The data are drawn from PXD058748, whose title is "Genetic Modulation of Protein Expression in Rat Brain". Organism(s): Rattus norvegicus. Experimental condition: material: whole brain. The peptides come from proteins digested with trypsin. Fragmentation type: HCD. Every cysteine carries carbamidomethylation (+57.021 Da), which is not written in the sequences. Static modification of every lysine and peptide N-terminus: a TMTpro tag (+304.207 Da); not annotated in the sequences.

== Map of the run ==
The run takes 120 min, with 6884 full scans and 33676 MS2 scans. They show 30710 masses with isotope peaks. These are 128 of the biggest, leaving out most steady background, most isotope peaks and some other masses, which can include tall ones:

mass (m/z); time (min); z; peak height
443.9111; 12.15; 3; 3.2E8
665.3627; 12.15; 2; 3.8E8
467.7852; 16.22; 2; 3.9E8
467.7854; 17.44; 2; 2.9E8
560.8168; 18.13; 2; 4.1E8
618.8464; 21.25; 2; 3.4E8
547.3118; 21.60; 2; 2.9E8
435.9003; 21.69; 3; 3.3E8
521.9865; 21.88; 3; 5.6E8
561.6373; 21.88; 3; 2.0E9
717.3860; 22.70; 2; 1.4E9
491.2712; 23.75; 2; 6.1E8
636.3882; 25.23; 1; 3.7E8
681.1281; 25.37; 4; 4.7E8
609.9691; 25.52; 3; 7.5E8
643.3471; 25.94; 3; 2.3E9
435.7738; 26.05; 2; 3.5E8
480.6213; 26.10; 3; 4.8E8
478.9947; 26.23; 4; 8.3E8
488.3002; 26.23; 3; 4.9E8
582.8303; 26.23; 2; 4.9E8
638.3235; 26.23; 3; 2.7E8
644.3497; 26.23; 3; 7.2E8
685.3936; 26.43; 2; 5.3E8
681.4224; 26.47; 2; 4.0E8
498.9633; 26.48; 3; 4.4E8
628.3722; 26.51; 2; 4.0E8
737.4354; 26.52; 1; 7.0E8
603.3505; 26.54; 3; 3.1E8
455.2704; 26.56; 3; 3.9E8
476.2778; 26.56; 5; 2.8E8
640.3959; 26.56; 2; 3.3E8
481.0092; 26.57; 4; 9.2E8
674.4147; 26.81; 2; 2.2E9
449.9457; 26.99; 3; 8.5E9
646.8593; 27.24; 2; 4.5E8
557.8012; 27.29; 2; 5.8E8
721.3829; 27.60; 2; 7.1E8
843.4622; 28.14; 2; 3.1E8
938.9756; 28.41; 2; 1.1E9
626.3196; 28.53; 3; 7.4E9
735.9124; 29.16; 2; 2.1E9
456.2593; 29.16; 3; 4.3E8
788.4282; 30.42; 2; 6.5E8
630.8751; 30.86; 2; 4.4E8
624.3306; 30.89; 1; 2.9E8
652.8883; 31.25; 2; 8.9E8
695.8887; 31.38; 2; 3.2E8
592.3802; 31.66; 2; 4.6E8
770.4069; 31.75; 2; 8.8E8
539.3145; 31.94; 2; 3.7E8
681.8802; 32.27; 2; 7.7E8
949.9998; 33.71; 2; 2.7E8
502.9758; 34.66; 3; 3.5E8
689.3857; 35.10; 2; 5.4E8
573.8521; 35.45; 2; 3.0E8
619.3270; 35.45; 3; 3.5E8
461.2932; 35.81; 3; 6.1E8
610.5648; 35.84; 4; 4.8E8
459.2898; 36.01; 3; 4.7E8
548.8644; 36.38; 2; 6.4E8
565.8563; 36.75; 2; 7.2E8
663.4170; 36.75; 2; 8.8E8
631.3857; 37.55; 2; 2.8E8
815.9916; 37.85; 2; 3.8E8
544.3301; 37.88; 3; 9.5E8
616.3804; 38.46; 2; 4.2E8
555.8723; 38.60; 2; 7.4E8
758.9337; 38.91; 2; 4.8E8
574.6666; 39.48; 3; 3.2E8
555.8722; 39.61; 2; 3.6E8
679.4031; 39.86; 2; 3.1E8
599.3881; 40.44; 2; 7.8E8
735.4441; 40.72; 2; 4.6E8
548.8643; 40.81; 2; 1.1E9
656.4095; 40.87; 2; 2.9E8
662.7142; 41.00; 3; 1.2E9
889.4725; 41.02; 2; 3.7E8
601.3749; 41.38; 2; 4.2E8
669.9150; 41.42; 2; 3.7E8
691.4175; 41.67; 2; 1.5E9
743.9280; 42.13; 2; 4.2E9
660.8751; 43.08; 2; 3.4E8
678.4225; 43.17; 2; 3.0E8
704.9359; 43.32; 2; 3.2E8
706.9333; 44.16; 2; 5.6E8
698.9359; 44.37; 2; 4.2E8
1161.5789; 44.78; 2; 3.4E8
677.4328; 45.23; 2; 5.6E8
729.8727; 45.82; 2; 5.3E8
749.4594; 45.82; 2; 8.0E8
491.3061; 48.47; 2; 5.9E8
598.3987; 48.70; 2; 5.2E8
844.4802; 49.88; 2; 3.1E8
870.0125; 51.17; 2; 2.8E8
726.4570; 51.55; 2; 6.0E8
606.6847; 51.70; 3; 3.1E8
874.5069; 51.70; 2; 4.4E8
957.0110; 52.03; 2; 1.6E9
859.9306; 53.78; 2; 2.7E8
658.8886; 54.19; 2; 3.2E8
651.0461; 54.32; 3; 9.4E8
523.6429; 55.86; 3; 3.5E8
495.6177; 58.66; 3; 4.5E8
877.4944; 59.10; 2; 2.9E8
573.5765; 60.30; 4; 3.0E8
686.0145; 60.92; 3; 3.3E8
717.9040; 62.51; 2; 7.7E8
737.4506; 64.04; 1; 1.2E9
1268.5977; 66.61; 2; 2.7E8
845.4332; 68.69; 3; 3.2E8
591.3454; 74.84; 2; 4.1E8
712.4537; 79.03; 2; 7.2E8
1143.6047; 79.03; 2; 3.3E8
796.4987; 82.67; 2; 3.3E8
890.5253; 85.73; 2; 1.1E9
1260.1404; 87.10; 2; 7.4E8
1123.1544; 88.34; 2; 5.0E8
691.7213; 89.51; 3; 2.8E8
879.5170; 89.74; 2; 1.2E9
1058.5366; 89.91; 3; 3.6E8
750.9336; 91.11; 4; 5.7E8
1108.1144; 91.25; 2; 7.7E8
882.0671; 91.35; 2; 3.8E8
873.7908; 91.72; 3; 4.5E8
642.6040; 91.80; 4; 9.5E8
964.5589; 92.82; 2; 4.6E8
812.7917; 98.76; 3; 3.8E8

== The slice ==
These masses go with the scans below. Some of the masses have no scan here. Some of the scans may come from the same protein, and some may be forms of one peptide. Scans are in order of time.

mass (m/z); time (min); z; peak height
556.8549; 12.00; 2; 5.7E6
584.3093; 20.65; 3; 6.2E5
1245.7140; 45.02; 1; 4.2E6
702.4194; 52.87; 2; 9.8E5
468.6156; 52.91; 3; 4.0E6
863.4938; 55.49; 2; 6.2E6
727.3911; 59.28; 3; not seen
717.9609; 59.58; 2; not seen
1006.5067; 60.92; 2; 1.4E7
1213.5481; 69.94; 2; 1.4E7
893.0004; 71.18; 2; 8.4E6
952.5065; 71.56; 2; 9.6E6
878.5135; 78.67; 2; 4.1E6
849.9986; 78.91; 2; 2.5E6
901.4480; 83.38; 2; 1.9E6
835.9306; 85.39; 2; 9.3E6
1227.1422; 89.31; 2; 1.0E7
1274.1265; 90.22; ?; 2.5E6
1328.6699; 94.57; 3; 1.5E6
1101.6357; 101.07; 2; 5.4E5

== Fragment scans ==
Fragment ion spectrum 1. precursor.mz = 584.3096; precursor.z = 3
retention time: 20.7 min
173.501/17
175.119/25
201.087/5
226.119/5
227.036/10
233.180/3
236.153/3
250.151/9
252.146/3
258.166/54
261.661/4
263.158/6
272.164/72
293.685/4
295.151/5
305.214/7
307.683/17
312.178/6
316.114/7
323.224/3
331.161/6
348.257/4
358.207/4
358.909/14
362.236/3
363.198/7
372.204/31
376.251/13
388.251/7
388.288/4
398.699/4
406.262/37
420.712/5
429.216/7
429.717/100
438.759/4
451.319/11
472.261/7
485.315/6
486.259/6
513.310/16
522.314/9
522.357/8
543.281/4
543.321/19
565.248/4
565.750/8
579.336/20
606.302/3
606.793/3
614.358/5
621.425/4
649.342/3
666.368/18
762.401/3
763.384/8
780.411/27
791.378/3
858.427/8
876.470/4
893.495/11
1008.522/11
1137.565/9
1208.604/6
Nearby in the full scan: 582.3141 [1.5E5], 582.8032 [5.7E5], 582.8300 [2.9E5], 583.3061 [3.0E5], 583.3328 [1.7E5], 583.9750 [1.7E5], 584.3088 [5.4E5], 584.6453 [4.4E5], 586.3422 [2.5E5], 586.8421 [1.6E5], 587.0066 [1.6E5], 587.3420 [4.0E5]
Putative IDs:
  THAEDLNSGPLHR 0.99
Protein: Tyrosine-protein kinase Fer (Fer, P09760)
Peak labels: 429.717 is b5^2+; 272.164 is b2^2+; 406.262 is b1; 372.204 is b4^2+; 780.411 is y7; 175.119 is y1; 579.336 is y5; 543.321 is b2; 666.368 is y6; 307.683 is b3^2+; 1008.522 is y9; 893.495 is y8; 1137.565 is y10; 522.314 is y4; 858.427 is b5; 763.384 is y7-NH3; 305.214 is whole tag; 363.198 is b4-H2O^2+; 316.114 is internal-AED; 486.259 is b6^2+; 263.158 is b2-H2O^2+; 312.178 is y2; 1208.604 is y11; 420.712 is b5-H2O^2+; 201.087 is internal-AE; 295.151 is y2-NH3; 614.358 is b3; 261.661 is y4^2+; 543.281 is b7^2+; 876.470 is y8-NH3; 762.401 is y7-H2O; 606.793 is b9-NH3^2+; 649.342 is y6-NH3; 606.302 is b9-H2O^2+

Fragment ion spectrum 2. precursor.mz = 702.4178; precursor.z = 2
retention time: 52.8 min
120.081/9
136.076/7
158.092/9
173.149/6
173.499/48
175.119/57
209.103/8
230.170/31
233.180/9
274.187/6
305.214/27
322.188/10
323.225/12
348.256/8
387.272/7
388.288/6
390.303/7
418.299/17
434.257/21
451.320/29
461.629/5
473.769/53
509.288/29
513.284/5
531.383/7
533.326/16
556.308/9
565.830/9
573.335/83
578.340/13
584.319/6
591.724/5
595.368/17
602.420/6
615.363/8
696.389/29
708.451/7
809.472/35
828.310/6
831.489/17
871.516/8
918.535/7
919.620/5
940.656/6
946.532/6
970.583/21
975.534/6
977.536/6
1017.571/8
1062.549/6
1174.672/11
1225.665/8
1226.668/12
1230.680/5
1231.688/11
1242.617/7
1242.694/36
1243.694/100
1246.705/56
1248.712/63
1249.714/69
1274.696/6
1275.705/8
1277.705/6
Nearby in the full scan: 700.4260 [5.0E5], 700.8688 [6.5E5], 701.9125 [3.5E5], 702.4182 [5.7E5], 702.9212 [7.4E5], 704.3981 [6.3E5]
Putative IDs:
  EVYLHAIVR 0.99
Protein: Valine--tRNA ligase (Vars1, Q04462)
Peak labels: 175.119 is y1; 473.769 is b5^2+; 809.472 is b4; 696.389 is b3; 509.288 is b6^2+; 305.214 is whole tag; 970.583 is y8; 434.257 is b1; 595.368 is y5; 533.326 is b2; 578.340 is y5-NH3; 322.188 is internal-LHA; 158.092 is y1-NH3; 565.830 is b7^2+; 871.516 is y7; 1017.571 is b6; 615.363 is b8^2+; 708.451 is y6; 387.272 is y3; 918.535 is a5; 136.076 is imm Y; 946.532 is b5; 274.187 is y2; 513.284 is internal-VYLH

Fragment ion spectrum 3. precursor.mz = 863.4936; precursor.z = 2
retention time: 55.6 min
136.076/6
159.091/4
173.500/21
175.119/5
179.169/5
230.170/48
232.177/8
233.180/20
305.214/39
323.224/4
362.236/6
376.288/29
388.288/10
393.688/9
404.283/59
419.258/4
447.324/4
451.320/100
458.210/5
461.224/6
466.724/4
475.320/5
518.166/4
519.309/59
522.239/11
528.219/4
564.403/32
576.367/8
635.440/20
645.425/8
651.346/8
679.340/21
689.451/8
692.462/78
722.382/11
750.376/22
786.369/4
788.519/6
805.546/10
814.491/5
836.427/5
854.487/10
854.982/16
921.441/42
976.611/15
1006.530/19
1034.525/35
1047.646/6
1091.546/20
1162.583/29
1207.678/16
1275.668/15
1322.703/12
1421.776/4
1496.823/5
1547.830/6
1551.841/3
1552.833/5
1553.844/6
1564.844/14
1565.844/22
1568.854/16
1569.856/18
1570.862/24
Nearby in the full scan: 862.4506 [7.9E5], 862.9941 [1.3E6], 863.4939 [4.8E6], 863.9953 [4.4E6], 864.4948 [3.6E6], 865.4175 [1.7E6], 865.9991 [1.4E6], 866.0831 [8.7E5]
Putative IDs:
  VDCANGIGALK 0.99
Protein: Phosphoacetylglucosamine mutase (Pgm3, A6I1U8)
Peak labels: 451.320 is y1; 692.462 is y4; 519.309 is b2; 404.283 is b1; 921.441 is b6; 305.214 is whole tag; 1034.525 is b7; 564.403 is y2; 1162.583 is b9; 376.288 is a1; 750.376 is b4; 679.340 is b3; 1091.546 is b8; 635.440 is y3; 1006.530 is a7; 1207.678 is y9; 854.982 is parent-NH3^2+; 1275.668 is b10; 976.611 is y7; 1322.703 is y10; 722.382 is a4; 805.546 is y5; 854.487 is parent-H2O^2+; 651.346 is a3; 1047.646 is y8; 788.519 is y5-NH3

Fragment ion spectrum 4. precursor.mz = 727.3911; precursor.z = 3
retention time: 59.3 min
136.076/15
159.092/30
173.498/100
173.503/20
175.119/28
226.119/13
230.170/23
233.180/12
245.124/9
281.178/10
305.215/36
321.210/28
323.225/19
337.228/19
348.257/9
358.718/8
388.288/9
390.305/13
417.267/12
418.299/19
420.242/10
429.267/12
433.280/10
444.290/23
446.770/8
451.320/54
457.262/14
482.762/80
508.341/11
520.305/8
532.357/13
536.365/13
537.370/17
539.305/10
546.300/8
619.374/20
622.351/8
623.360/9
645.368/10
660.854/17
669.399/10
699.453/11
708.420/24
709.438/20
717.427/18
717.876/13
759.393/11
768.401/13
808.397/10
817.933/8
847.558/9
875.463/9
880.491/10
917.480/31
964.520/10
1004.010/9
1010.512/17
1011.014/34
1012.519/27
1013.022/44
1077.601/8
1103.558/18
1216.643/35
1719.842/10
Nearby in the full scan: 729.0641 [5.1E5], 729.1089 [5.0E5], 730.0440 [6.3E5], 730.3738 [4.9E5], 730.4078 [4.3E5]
Putative IDs:
  RPQYDIWGNTVNVASR 0.99
Protein: Adenylate cyclase type 1 (Adcy1, A0ABK0LB28)
Peak labels: 482.762 is b5^2+; 305.215 is whole tag; 1216.643 is y11; 917.480 is y9; 159.092 is imm W; 175.119 is y1; 1103.558 is y10; 660.854 is b8^2+; 136.076 is imm Y; 717.876 is b9^2+; 768.401 is b10^2+; 759.393 is b10-H2O^2+; 964.520 is b5; 1719.842 is y15; 645.368 is y6; 669.399 is b3-NH3; 539.305 is b6^2+; 245.124 is y2-NH3; 1077.601 is b6; 546.300 is y5; 817.933 is b11^2+

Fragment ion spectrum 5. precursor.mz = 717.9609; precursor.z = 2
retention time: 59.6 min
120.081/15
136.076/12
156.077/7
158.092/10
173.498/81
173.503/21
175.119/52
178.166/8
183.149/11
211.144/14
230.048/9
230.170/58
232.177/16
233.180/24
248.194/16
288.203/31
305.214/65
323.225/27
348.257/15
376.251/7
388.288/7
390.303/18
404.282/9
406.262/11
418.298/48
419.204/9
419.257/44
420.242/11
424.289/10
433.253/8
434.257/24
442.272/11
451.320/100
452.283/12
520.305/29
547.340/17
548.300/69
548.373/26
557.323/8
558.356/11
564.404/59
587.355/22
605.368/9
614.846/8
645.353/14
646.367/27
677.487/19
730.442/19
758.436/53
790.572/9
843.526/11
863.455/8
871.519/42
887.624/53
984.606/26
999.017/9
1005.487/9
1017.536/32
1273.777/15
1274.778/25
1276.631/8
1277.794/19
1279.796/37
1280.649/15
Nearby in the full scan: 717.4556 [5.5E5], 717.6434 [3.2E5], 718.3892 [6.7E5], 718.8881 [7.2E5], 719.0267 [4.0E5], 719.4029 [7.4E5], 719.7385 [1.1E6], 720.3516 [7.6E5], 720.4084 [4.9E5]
Putative IDs:
  NEPLIIK 0.99
Protein: Cadherin-8 (Cdh8, O54800)
Peak labels: 451.320 is y1; 548.300 is b2; 305.214 is whole tag; 564.404 is y2; 887.624 is y5; 758.436 is b4; 419.257 is b1; 871.519 is b5; 520.305 is a2; 984.606 is b6; 730.442 is a4; 677.487 is y3; 645.353 is b3; 843.526 is a5; 790.572 is y4

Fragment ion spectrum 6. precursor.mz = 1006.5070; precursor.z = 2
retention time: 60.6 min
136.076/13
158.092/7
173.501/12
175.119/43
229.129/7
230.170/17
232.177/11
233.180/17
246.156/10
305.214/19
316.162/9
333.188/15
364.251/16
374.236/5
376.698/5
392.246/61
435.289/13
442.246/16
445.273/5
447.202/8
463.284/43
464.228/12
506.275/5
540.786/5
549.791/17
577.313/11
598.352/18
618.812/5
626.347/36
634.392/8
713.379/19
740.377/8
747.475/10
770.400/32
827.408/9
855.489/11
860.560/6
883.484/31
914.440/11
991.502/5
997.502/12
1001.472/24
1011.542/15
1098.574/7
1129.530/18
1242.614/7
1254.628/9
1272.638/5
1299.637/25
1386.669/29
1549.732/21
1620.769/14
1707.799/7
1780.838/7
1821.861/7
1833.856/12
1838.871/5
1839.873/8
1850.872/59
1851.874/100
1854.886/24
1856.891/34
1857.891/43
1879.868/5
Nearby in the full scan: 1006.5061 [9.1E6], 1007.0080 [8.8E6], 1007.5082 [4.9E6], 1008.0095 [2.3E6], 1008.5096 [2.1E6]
Putative IDs:
  SAYSGLQSSSYLMSAR 0.99
Protein: Neurofilament light polypeptide (Nefl, P19527)
Peak labels: 392.246 is b1; 175.119 is y1; 463.284 is b2; 626.347 is b3; 770.400 is b5; 883.484 is b6; 1386.669 is y13; 1299.637 is y12; 1001.472 is y9; 1549.732 is y14; 305.214 is whole tag; 713.379 is b4; 598.352 is a3; 1129.530 is y10; 364.251 is a1; 333.188 is y3; 1011.542 is b7; 1620.769 is y15; 136.076 is imm Y; 435.289 is a2; 464.228 is y4; 997.502 is parent-H2O^2+; 914.440 is y8; 577.313 is y5; 855.489 is a6; 246.156 is y2; 827.408 is y7; 1254.628 is b10-H2O; 316.162 is y3-NH3; 447.202 is y4-NH3; 740.377 is y6; 1098.574 is b8; 1242.614 is y11; 158.092 is y1-NH3; 229.129 is y2-NH3; 445.273 is b2-H2O; 1272.638 is b10

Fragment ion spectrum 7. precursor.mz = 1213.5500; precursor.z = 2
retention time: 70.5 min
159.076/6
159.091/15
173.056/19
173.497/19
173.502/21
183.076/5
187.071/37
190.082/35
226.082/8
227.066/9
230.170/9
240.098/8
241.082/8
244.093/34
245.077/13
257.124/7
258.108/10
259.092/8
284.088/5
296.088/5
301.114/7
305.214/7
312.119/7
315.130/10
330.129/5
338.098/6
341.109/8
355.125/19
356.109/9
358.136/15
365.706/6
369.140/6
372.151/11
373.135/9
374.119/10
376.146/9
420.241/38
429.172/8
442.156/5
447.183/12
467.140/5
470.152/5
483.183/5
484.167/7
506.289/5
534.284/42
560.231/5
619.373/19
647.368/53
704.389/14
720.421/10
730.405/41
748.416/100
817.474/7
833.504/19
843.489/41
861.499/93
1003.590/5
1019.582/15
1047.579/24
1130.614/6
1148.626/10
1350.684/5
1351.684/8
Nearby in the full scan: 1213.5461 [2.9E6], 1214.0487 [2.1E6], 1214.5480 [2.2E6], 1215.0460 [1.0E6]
Putative IDs:
  DNLTLWTSDQQDEEAGEGN 0.99
Protein: 14-3-3 protein eta (Ywhah, P68511)
Peak labels: 748.416 is b4; 861.499 is b5; 647.368 is b3; 534.284 is b2; 730.405 is b4-H2O; 843.489 is b5-H2O; 420.241 is b1; 187.071 is internal-GE; 190.082 is y2; 244.093 is internal-DQ; 1047.579 is b6; 173.056 is y2-NH3; 619.373 is a3; 355.125 is internal-QDE-H2O; 833.504 is a5; 358.136 is y4-H2O; 159.091 is imm W; 1019.582 is a6; 245.077 is internal-DE; 447.183 is y5; 372.151 is internal-DQQ; 1148.626 is b7; 720.421 is a4; 315.130 is internal-AGEG; 258.108 is internal-EAG; 374.119 is internal-DEE; 356.109 is internal-DEE-H2O; 373.135 is internal-QDE; 227.066 is internal-DE-H2O; 376.146 is y4; 240.098 is internal-EAG-H2O; 429.172 is y5-H2O; 259.092 is internal-EE; 241.082 is internal-EE-H2O; 312.119 is internal-EEA-H2O; 305.214 is whole tag; 257.124 is internal-QQ; 301.114 is y3-H2O; 159.076 is internal-GE-CO; 1130.614 is b7-H2O; 1350.684 is b9; 506.289 is a2; 330.129 is internal-EEA

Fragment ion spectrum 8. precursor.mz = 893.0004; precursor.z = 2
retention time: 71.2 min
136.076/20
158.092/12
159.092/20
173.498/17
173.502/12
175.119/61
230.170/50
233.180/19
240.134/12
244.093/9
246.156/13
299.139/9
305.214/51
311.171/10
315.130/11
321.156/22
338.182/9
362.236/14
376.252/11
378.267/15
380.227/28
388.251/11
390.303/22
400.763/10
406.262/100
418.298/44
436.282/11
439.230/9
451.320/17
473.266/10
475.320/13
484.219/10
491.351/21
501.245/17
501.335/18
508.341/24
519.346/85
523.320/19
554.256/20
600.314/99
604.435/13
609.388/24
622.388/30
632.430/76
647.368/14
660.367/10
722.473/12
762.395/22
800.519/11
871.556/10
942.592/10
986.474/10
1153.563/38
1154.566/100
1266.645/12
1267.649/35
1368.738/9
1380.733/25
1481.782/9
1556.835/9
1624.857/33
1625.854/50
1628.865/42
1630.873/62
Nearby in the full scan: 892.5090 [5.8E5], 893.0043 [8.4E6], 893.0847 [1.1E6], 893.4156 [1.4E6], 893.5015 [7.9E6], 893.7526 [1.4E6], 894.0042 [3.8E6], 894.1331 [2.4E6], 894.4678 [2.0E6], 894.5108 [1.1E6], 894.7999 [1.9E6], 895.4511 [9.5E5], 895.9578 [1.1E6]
Putative IDs:
  TILPAAAQDVYYR 0.99
Protein: Dolichyl-diphosphooligosaccharide--protein glycosyltransferase subunit 1 (Rpn1, P07153)
Peak labels: 406.262 is b1; 600.314 is y4; 519.346 is b2; 632.430 is b3; 175.119 is y1; 305.214 is whole tag; 1153.563 is y10; 321.156 is y2-NH3; 491.351 is a2; 554.256 is internal-PAAAQD; 136.076 is imm Y; 501.335 is b2-H2O; 501.245 is y3; 378.267 is a1; 604.435 is a3; 240.134 is internal-PAA; 1266.645 is y11; 158.092 is y1-NH3; 800.519 is b5; 315.130 is internal-AQD; 484.219 is y3-NH3; 871.556 is b6; 311.171 is internal-PAAA; 942.592 is b7; 439.230 is internal-PAAAQ; 338.182 is y2

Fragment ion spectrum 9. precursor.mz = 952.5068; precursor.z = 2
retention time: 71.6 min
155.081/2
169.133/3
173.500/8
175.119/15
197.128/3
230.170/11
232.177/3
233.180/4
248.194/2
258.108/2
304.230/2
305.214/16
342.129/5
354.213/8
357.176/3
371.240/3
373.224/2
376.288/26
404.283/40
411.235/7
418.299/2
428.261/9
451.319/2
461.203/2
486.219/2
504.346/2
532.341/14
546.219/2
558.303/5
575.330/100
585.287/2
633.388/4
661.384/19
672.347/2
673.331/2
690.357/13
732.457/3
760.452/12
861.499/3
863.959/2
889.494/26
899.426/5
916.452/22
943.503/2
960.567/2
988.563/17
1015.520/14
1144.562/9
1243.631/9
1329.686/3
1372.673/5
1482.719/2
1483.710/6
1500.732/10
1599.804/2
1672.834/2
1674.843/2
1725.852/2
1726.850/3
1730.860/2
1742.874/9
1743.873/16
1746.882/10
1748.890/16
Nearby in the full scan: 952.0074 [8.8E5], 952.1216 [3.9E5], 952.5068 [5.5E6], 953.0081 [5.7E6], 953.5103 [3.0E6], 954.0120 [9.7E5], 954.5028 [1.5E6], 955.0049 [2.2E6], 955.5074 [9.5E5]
Putative IDs:
  VQEVEVPEDFGPVR 0.99
Protein: Echinoderm microtubule-associated protein-like 2 (Eml2, Q6P6T4)
Peak labels: 575.330 is y5; 404.283 is b1; 889.494 is b5; 376.288 is a1; 916.452 is y8; 661.384 is b3; 988.563 is b6; 305.214 is whole tag; 175.119 is y1; 532.341 is b2; 1015.520 is y9; 690.357 is y6; 760.452 is b4; 1500.732 is y13; 1243.631 is y11; 428.261 is y4; 1144.562 is y10; 354.213 is y3-NH3; 411.235 is y4-NH3; 1483.710 is y13-NH3; 342.129 is internal-PED; 1372.673 is y12; 558.303 is y5-NH3; 899.426 is y8-NH3; 633.388 is a3; 371.240 is y3; 169.133 is internal-VP-CO; 1329.686 is b9; 861.499 is a5; 732.457 is a4; 197.128 is internal-VP; 357.176 is internal-QEV; 960.567 is a6; 486.219 is internal-QEVE; 258.108 is internal-QE; 1482.719 is y13-H2O; 546.219 is internal-PEDFG; 673.331 is y6-NH3; 943.503 is parent-H2O^2+; 672.347 is y6-H2O; 504.346 is a2; 155.081 is internal-GP

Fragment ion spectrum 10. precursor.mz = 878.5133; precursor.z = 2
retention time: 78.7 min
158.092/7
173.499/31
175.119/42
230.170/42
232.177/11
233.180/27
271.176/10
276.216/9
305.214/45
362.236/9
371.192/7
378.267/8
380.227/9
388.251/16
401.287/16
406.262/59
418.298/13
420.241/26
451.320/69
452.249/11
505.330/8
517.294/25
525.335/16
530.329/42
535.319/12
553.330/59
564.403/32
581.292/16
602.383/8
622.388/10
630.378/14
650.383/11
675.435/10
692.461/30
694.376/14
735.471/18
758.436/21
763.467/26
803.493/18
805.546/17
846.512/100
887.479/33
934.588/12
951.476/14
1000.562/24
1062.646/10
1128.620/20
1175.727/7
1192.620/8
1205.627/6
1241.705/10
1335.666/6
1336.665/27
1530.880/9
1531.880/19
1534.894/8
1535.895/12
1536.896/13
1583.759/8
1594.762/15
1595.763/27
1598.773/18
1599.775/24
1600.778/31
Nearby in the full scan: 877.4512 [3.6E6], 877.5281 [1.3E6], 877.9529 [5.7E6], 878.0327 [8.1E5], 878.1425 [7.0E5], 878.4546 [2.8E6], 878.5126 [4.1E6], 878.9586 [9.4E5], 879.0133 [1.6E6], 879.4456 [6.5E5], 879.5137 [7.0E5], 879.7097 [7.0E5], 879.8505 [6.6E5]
Putative IDs:
  M(ox)ELQEIQLK 0.50
  M(ox)EIQEIQLK 0.50
The I/L forms fit the peaks equally well.
Protein: Isoform 2 of Tropomyosin alpha-1 chain (Tpm1, P04692-2) (or a close relative)
Peak labels for the first candidate: 846.512 is parent-CH4SO^2+; 451.320 is y1; 305.214 is whole tag; 887.479 is b5-CH4SO; 564.403 is y2; 692.461 is y3; 517.294 is b2-CH4SO; 1000.562 is b6-CH4SO; 758.436 is b4-CH4SO; 1128.620 is b7-CH4SO; 805.546 is y4; 581.292 is b2; 694.376 is b3; 630.378 is b3-CH4SO; 951.476 is b5; 934.588 is y5; 452.249 is b1; 1241.705 is b8-CH4SO; 675.435 is y3-NH3; 1062.646 is y6; 1192.620 is b7; 1175.727 is y7

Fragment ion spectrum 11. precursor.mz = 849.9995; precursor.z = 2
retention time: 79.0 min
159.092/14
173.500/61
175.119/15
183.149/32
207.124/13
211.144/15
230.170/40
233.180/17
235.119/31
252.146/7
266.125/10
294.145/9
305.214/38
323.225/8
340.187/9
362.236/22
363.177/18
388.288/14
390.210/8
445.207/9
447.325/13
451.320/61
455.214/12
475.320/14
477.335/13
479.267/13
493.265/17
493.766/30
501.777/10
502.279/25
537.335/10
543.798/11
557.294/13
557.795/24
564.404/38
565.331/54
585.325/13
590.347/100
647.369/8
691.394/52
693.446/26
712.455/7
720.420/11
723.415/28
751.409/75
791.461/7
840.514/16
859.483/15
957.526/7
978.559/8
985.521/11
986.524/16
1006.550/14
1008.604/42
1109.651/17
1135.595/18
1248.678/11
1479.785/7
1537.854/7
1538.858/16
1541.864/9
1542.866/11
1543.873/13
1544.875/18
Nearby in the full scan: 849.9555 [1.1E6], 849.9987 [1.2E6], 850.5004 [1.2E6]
Putative IDs:
  GLDTPAFELK 0.99
Protein: histidine--tRNA ligase (Hars2, F1M9C9)
Peak labels: 590.347 is b3; 451.320 is y1; 691.394 is b4; 1008.604 is y6; 564.404 is y2; 305.214 is whole tag; 693.446 is y3; 362.236 is b1; 1135.595 is b8; 1109.651 is y7; 840.514 is y4; 859.483 is b6; 475.320 is b2; 1006.550 is b7; 447.325 is a2; 1248.678 is b9; 445.207 is internal-PAFE; 978.559 is a7

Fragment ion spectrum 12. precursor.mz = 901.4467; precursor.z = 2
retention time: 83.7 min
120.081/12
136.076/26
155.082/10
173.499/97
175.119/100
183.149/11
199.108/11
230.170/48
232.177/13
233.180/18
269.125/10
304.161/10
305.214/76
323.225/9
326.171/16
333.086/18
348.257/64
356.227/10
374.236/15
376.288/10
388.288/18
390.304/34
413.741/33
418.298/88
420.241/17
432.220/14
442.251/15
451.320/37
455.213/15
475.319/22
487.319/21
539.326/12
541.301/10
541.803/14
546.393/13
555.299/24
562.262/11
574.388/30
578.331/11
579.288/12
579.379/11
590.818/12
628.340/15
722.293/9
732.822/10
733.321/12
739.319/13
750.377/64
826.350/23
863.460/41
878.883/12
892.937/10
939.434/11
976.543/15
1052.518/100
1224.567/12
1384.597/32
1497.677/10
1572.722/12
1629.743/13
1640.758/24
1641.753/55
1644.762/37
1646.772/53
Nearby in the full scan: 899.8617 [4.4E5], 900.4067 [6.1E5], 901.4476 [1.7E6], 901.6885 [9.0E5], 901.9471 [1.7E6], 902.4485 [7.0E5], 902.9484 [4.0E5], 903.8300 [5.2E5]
Putative IDs:
  LCGDLISCFQER 0.99
Protein: Protein kinase C and casein kinase substrate in neurons 3 (Pacsin3, A0A8I6AS02)
Peak labels: 175.119 is y1; 1052.518 is y8; 418.298 is b1; 305.214 is whole tag; 750.377 is b4; 863.460 is b5; 390.304 is a1; 1384.597 is y11; 826.350 is y6; 333.086 is internal-CGD; 976.543 is b6; 432.220 is y3; 739.319 is y5; 120.081 is imm F; 1224.567 is y10; 579.288 is y4; 939.434 is y7; 578.331 is b2; 562.262 is y4-NH3; 892.937 is parent-NH3^2+; 304.161 is y2; 722.293 is y5-NH3

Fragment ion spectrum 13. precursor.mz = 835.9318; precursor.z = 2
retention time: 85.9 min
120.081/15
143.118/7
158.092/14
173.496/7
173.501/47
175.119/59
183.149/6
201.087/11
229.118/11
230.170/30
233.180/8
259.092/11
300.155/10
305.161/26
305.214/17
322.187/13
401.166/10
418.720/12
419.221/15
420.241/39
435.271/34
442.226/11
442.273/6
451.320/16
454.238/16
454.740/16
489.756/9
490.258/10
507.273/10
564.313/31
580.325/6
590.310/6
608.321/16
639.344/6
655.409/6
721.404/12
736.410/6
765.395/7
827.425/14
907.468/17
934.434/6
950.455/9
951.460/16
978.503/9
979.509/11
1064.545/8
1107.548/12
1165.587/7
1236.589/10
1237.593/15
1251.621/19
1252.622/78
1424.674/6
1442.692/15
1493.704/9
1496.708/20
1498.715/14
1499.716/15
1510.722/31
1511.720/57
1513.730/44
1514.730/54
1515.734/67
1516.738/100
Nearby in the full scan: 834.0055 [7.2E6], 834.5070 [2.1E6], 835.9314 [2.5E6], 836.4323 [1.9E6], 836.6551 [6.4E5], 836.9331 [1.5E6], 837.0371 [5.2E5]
Putative IDs:
  DSTLDAAEEIFR 0.99
Protein: Kynurenine--oxoglutarate transaminase 3 (Kyat3, Q58FK9)
Peak labels: 175.119 is y1; 420.241 is b1; 435.271 is y3; 564.313 is y4; 305.161 is y2-NH3; 1251.621 is y11; 305.214 is whole tag; 907.468 is b6; 608.321 is b3; 120.081 is imm F; 1237.593 is b9 iso1; 827.425 is parent-NH3^2+; 158.092 is y1-NH3; 322.187 is y2; 1107.548 is b8; 721.404 is b4; 979.509 is b7 iso1; 1236.589 is b9; 401.166 is internal-AAEE; 507.273 is b2; 300.155 is internal-LDA; 978.503 is b7; 950.455 is y8; 590.310 is b3-H2O; 580.325 is a3

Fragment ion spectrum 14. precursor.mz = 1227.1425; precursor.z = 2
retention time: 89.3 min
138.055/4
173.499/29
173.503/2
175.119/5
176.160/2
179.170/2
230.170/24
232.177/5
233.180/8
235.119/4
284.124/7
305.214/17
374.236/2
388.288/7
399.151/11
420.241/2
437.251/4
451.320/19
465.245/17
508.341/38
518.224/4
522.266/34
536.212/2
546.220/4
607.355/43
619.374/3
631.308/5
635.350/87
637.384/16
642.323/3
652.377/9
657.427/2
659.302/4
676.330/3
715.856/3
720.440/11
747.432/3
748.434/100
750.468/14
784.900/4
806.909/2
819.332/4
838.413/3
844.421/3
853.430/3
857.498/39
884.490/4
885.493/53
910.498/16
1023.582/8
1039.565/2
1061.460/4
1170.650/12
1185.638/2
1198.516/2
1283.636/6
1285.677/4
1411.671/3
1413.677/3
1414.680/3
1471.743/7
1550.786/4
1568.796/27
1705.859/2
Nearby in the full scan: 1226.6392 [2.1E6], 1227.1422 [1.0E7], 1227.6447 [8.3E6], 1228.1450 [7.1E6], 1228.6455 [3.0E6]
Putative IDs:
  CGIIHPGEDFLCLEGK 0.50
  CGILHPGEDFLCLEGK 0.50
The I/L forms fit the peaks equally well.
Protein: Plasma membrane calcium-transporting ATPase 1 (Atp2b1, P11505) (or a close relative)
Peak labels for the first candidate: 748.434 is b4; 635.350 is b3; 885.493 is b5; 607.355 is a3; 857.498 is a5; 508.341 is y2; 522.266 is b2; 1568.796 is y11; 451.320 is y1; 465.245 is b1; 305.214 is whole tag; 637.384 is y3; 910.498 is y5; 750.468 is y4; 1170.650 is y7; 399.151 is internal-PGED; 720.440 is a4; 1023.582 is y6; 284.124 is internal-PGE; 1471.743 is y10; 1283.636 is b9; 659.302 is internal-PGEDFL; 1285.677 is y8; 235.119 is internal-HP; 546.220 is internal-PGEDF; 1550.786 is y11-H2O; 437.251 is a1; 784.900 is y11^2+; 619.374 is y3-H2O; 853.430 is y12^2+; 844.421 is y12-H2O^2+; 715.856 is b10^2+; 642.323 is b9^2+; 1039.565 is b7; 1705.859 is y12

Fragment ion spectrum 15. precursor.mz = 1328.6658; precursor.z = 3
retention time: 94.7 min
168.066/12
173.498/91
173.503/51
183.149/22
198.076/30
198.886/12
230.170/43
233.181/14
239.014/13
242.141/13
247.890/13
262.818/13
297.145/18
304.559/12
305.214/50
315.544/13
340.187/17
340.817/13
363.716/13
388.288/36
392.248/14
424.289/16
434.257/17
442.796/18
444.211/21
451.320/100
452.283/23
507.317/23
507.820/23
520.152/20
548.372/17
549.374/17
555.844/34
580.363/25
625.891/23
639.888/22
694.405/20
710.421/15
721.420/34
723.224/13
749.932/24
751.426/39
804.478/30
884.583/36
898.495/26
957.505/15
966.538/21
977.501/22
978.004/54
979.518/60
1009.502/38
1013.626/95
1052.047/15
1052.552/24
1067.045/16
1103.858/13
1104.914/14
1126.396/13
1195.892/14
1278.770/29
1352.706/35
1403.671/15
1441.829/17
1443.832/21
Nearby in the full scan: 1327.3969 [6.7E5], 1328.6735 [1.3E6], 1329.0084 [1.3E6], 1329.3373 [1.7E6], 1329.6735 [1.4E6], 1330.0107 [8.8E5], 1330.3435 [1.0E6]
Putative IDs:
  FKEPPAYGPM(ox)CDILWSDPLEDFGNEK 0.99
Protein: Protein phosphatase 3 catalytic subunit alpha (Ppp3ca, P63329)
Peak labels: 451.320 is y1; 1013.626 is b3; 305.214 is whole tag; 751.426 is y4; 1009.502 is b12^2+; 884.583 is b2; 1352.706 is y9; 555.844 is b4^2+; 721.420 is b7^2+; 1278.770 is b6; 898.495 is y5; 580.363 is y2; 749.932 is b8^2+; 507.820 is b3^2+ iso1; 507.317 is b3^2+; 452.283 is b1; 639.888 is b6^2+; 694.405 is y3; 520.152 is internal-PM(ox)CD; 442.796 is b2^2+; 1441.829 is b7; 340.187 is internal-PLE; 424.289 is a1

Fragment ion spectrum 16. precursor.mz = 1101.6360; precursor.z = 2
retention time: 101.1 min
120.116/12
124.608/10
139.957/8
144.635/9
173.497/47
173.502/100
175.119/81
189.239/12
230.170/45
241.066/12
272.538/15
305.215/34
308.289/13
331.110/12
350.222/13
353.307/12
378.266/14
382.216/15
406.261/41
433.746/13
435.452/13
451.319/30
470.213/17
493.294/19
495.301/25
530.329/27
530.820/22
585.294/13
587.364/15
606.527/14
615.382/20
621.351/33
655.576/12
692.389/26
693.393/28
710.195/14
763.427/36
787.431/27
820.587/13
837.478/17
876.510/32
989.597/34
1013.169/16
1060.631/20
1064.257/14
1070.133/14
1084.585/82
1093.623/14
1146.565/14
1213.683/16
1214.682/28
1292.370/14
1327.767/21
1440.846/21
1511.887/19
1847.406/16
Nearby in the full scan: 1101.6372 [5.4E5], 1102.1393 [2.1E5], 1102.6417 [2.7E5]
Putative IDs:
  TSQAALLALLEQELIER 0.99
Protein: Serine/threonine-protein phosphatase 4 regulatory subunit 1 (Ppp4r1, Q8VI02)
Peak labels: 175.119 is y1; 406.261 is b1; 763.427 is b5; 305.215 is whole tag; 989.597 is b7; 621.351 is b3; 876.510 is b6; 530.329 is y4; 787.431 is y6; 692.389 is b4; 1060.631 is b8; 493.294 is b2; 1213.683 is y10; 378.266 is a1

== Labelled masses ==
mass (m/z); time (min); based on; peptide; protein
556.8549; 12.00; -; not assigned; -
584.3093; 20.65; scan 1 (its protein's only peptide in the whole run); THAEDLNSGPLHR; Fer (rests on one peptide)
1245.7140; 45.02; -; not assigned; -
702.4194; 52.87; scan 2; EVYLHAIVR; Vars1
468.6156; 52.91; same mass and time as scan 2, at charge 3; EVYLHAIVR; Vars1
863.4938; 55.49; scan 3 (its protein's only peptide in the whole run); VDCANGIGALK; Pgm3 (rests on one peptide)
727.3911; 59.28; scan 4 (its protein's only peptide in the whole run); RPQYDIWGNTVNVASR; Adcy1 (rests on one peptide)
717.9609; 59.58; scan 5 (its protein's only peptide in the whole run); NEPLIIK; Cdh8 (rests on one peptide)
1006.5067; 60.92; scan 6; SAYSGLQSSSYLMSAR; Nefl
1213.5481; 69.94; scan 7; DNLTLWTSDQQDEEAGEGN; Ywhah
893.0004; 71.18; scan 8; TILPAAAQDVYYR; Rpn1
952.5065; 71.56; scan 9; VQEVEVPEDFGPVR; Eml2
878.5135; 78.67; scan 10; M(ox)ELQEIQLK (I or L uncertain); Tpm1 (or a close relative)
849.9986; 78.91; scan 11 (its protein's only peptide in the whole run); GLDTPAFELK; Hars2 (rests on one peptide)
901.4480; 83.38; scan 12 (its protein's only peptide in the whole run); LCGDLISCFQER; Pacsin3 (rests on one peptide)
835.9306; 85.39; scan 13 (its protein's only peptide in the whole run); DSTLDAAEEIFR; Kyat3 (rests on one peptide)
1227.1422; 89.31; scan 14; CGIIHPGEDFLCLEGK (I or L uncertain); Atp2b1 (or a close relative)
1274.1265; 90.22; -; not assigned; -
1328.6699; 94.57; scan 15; FKEPPAYGPM(ox)CDILWSDPLEDFGNEK; Ppp3ca
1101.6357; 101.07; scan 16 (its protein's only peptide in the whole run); TSQAALLALLEQELIER; Ppp4r1 (rests on one peptide)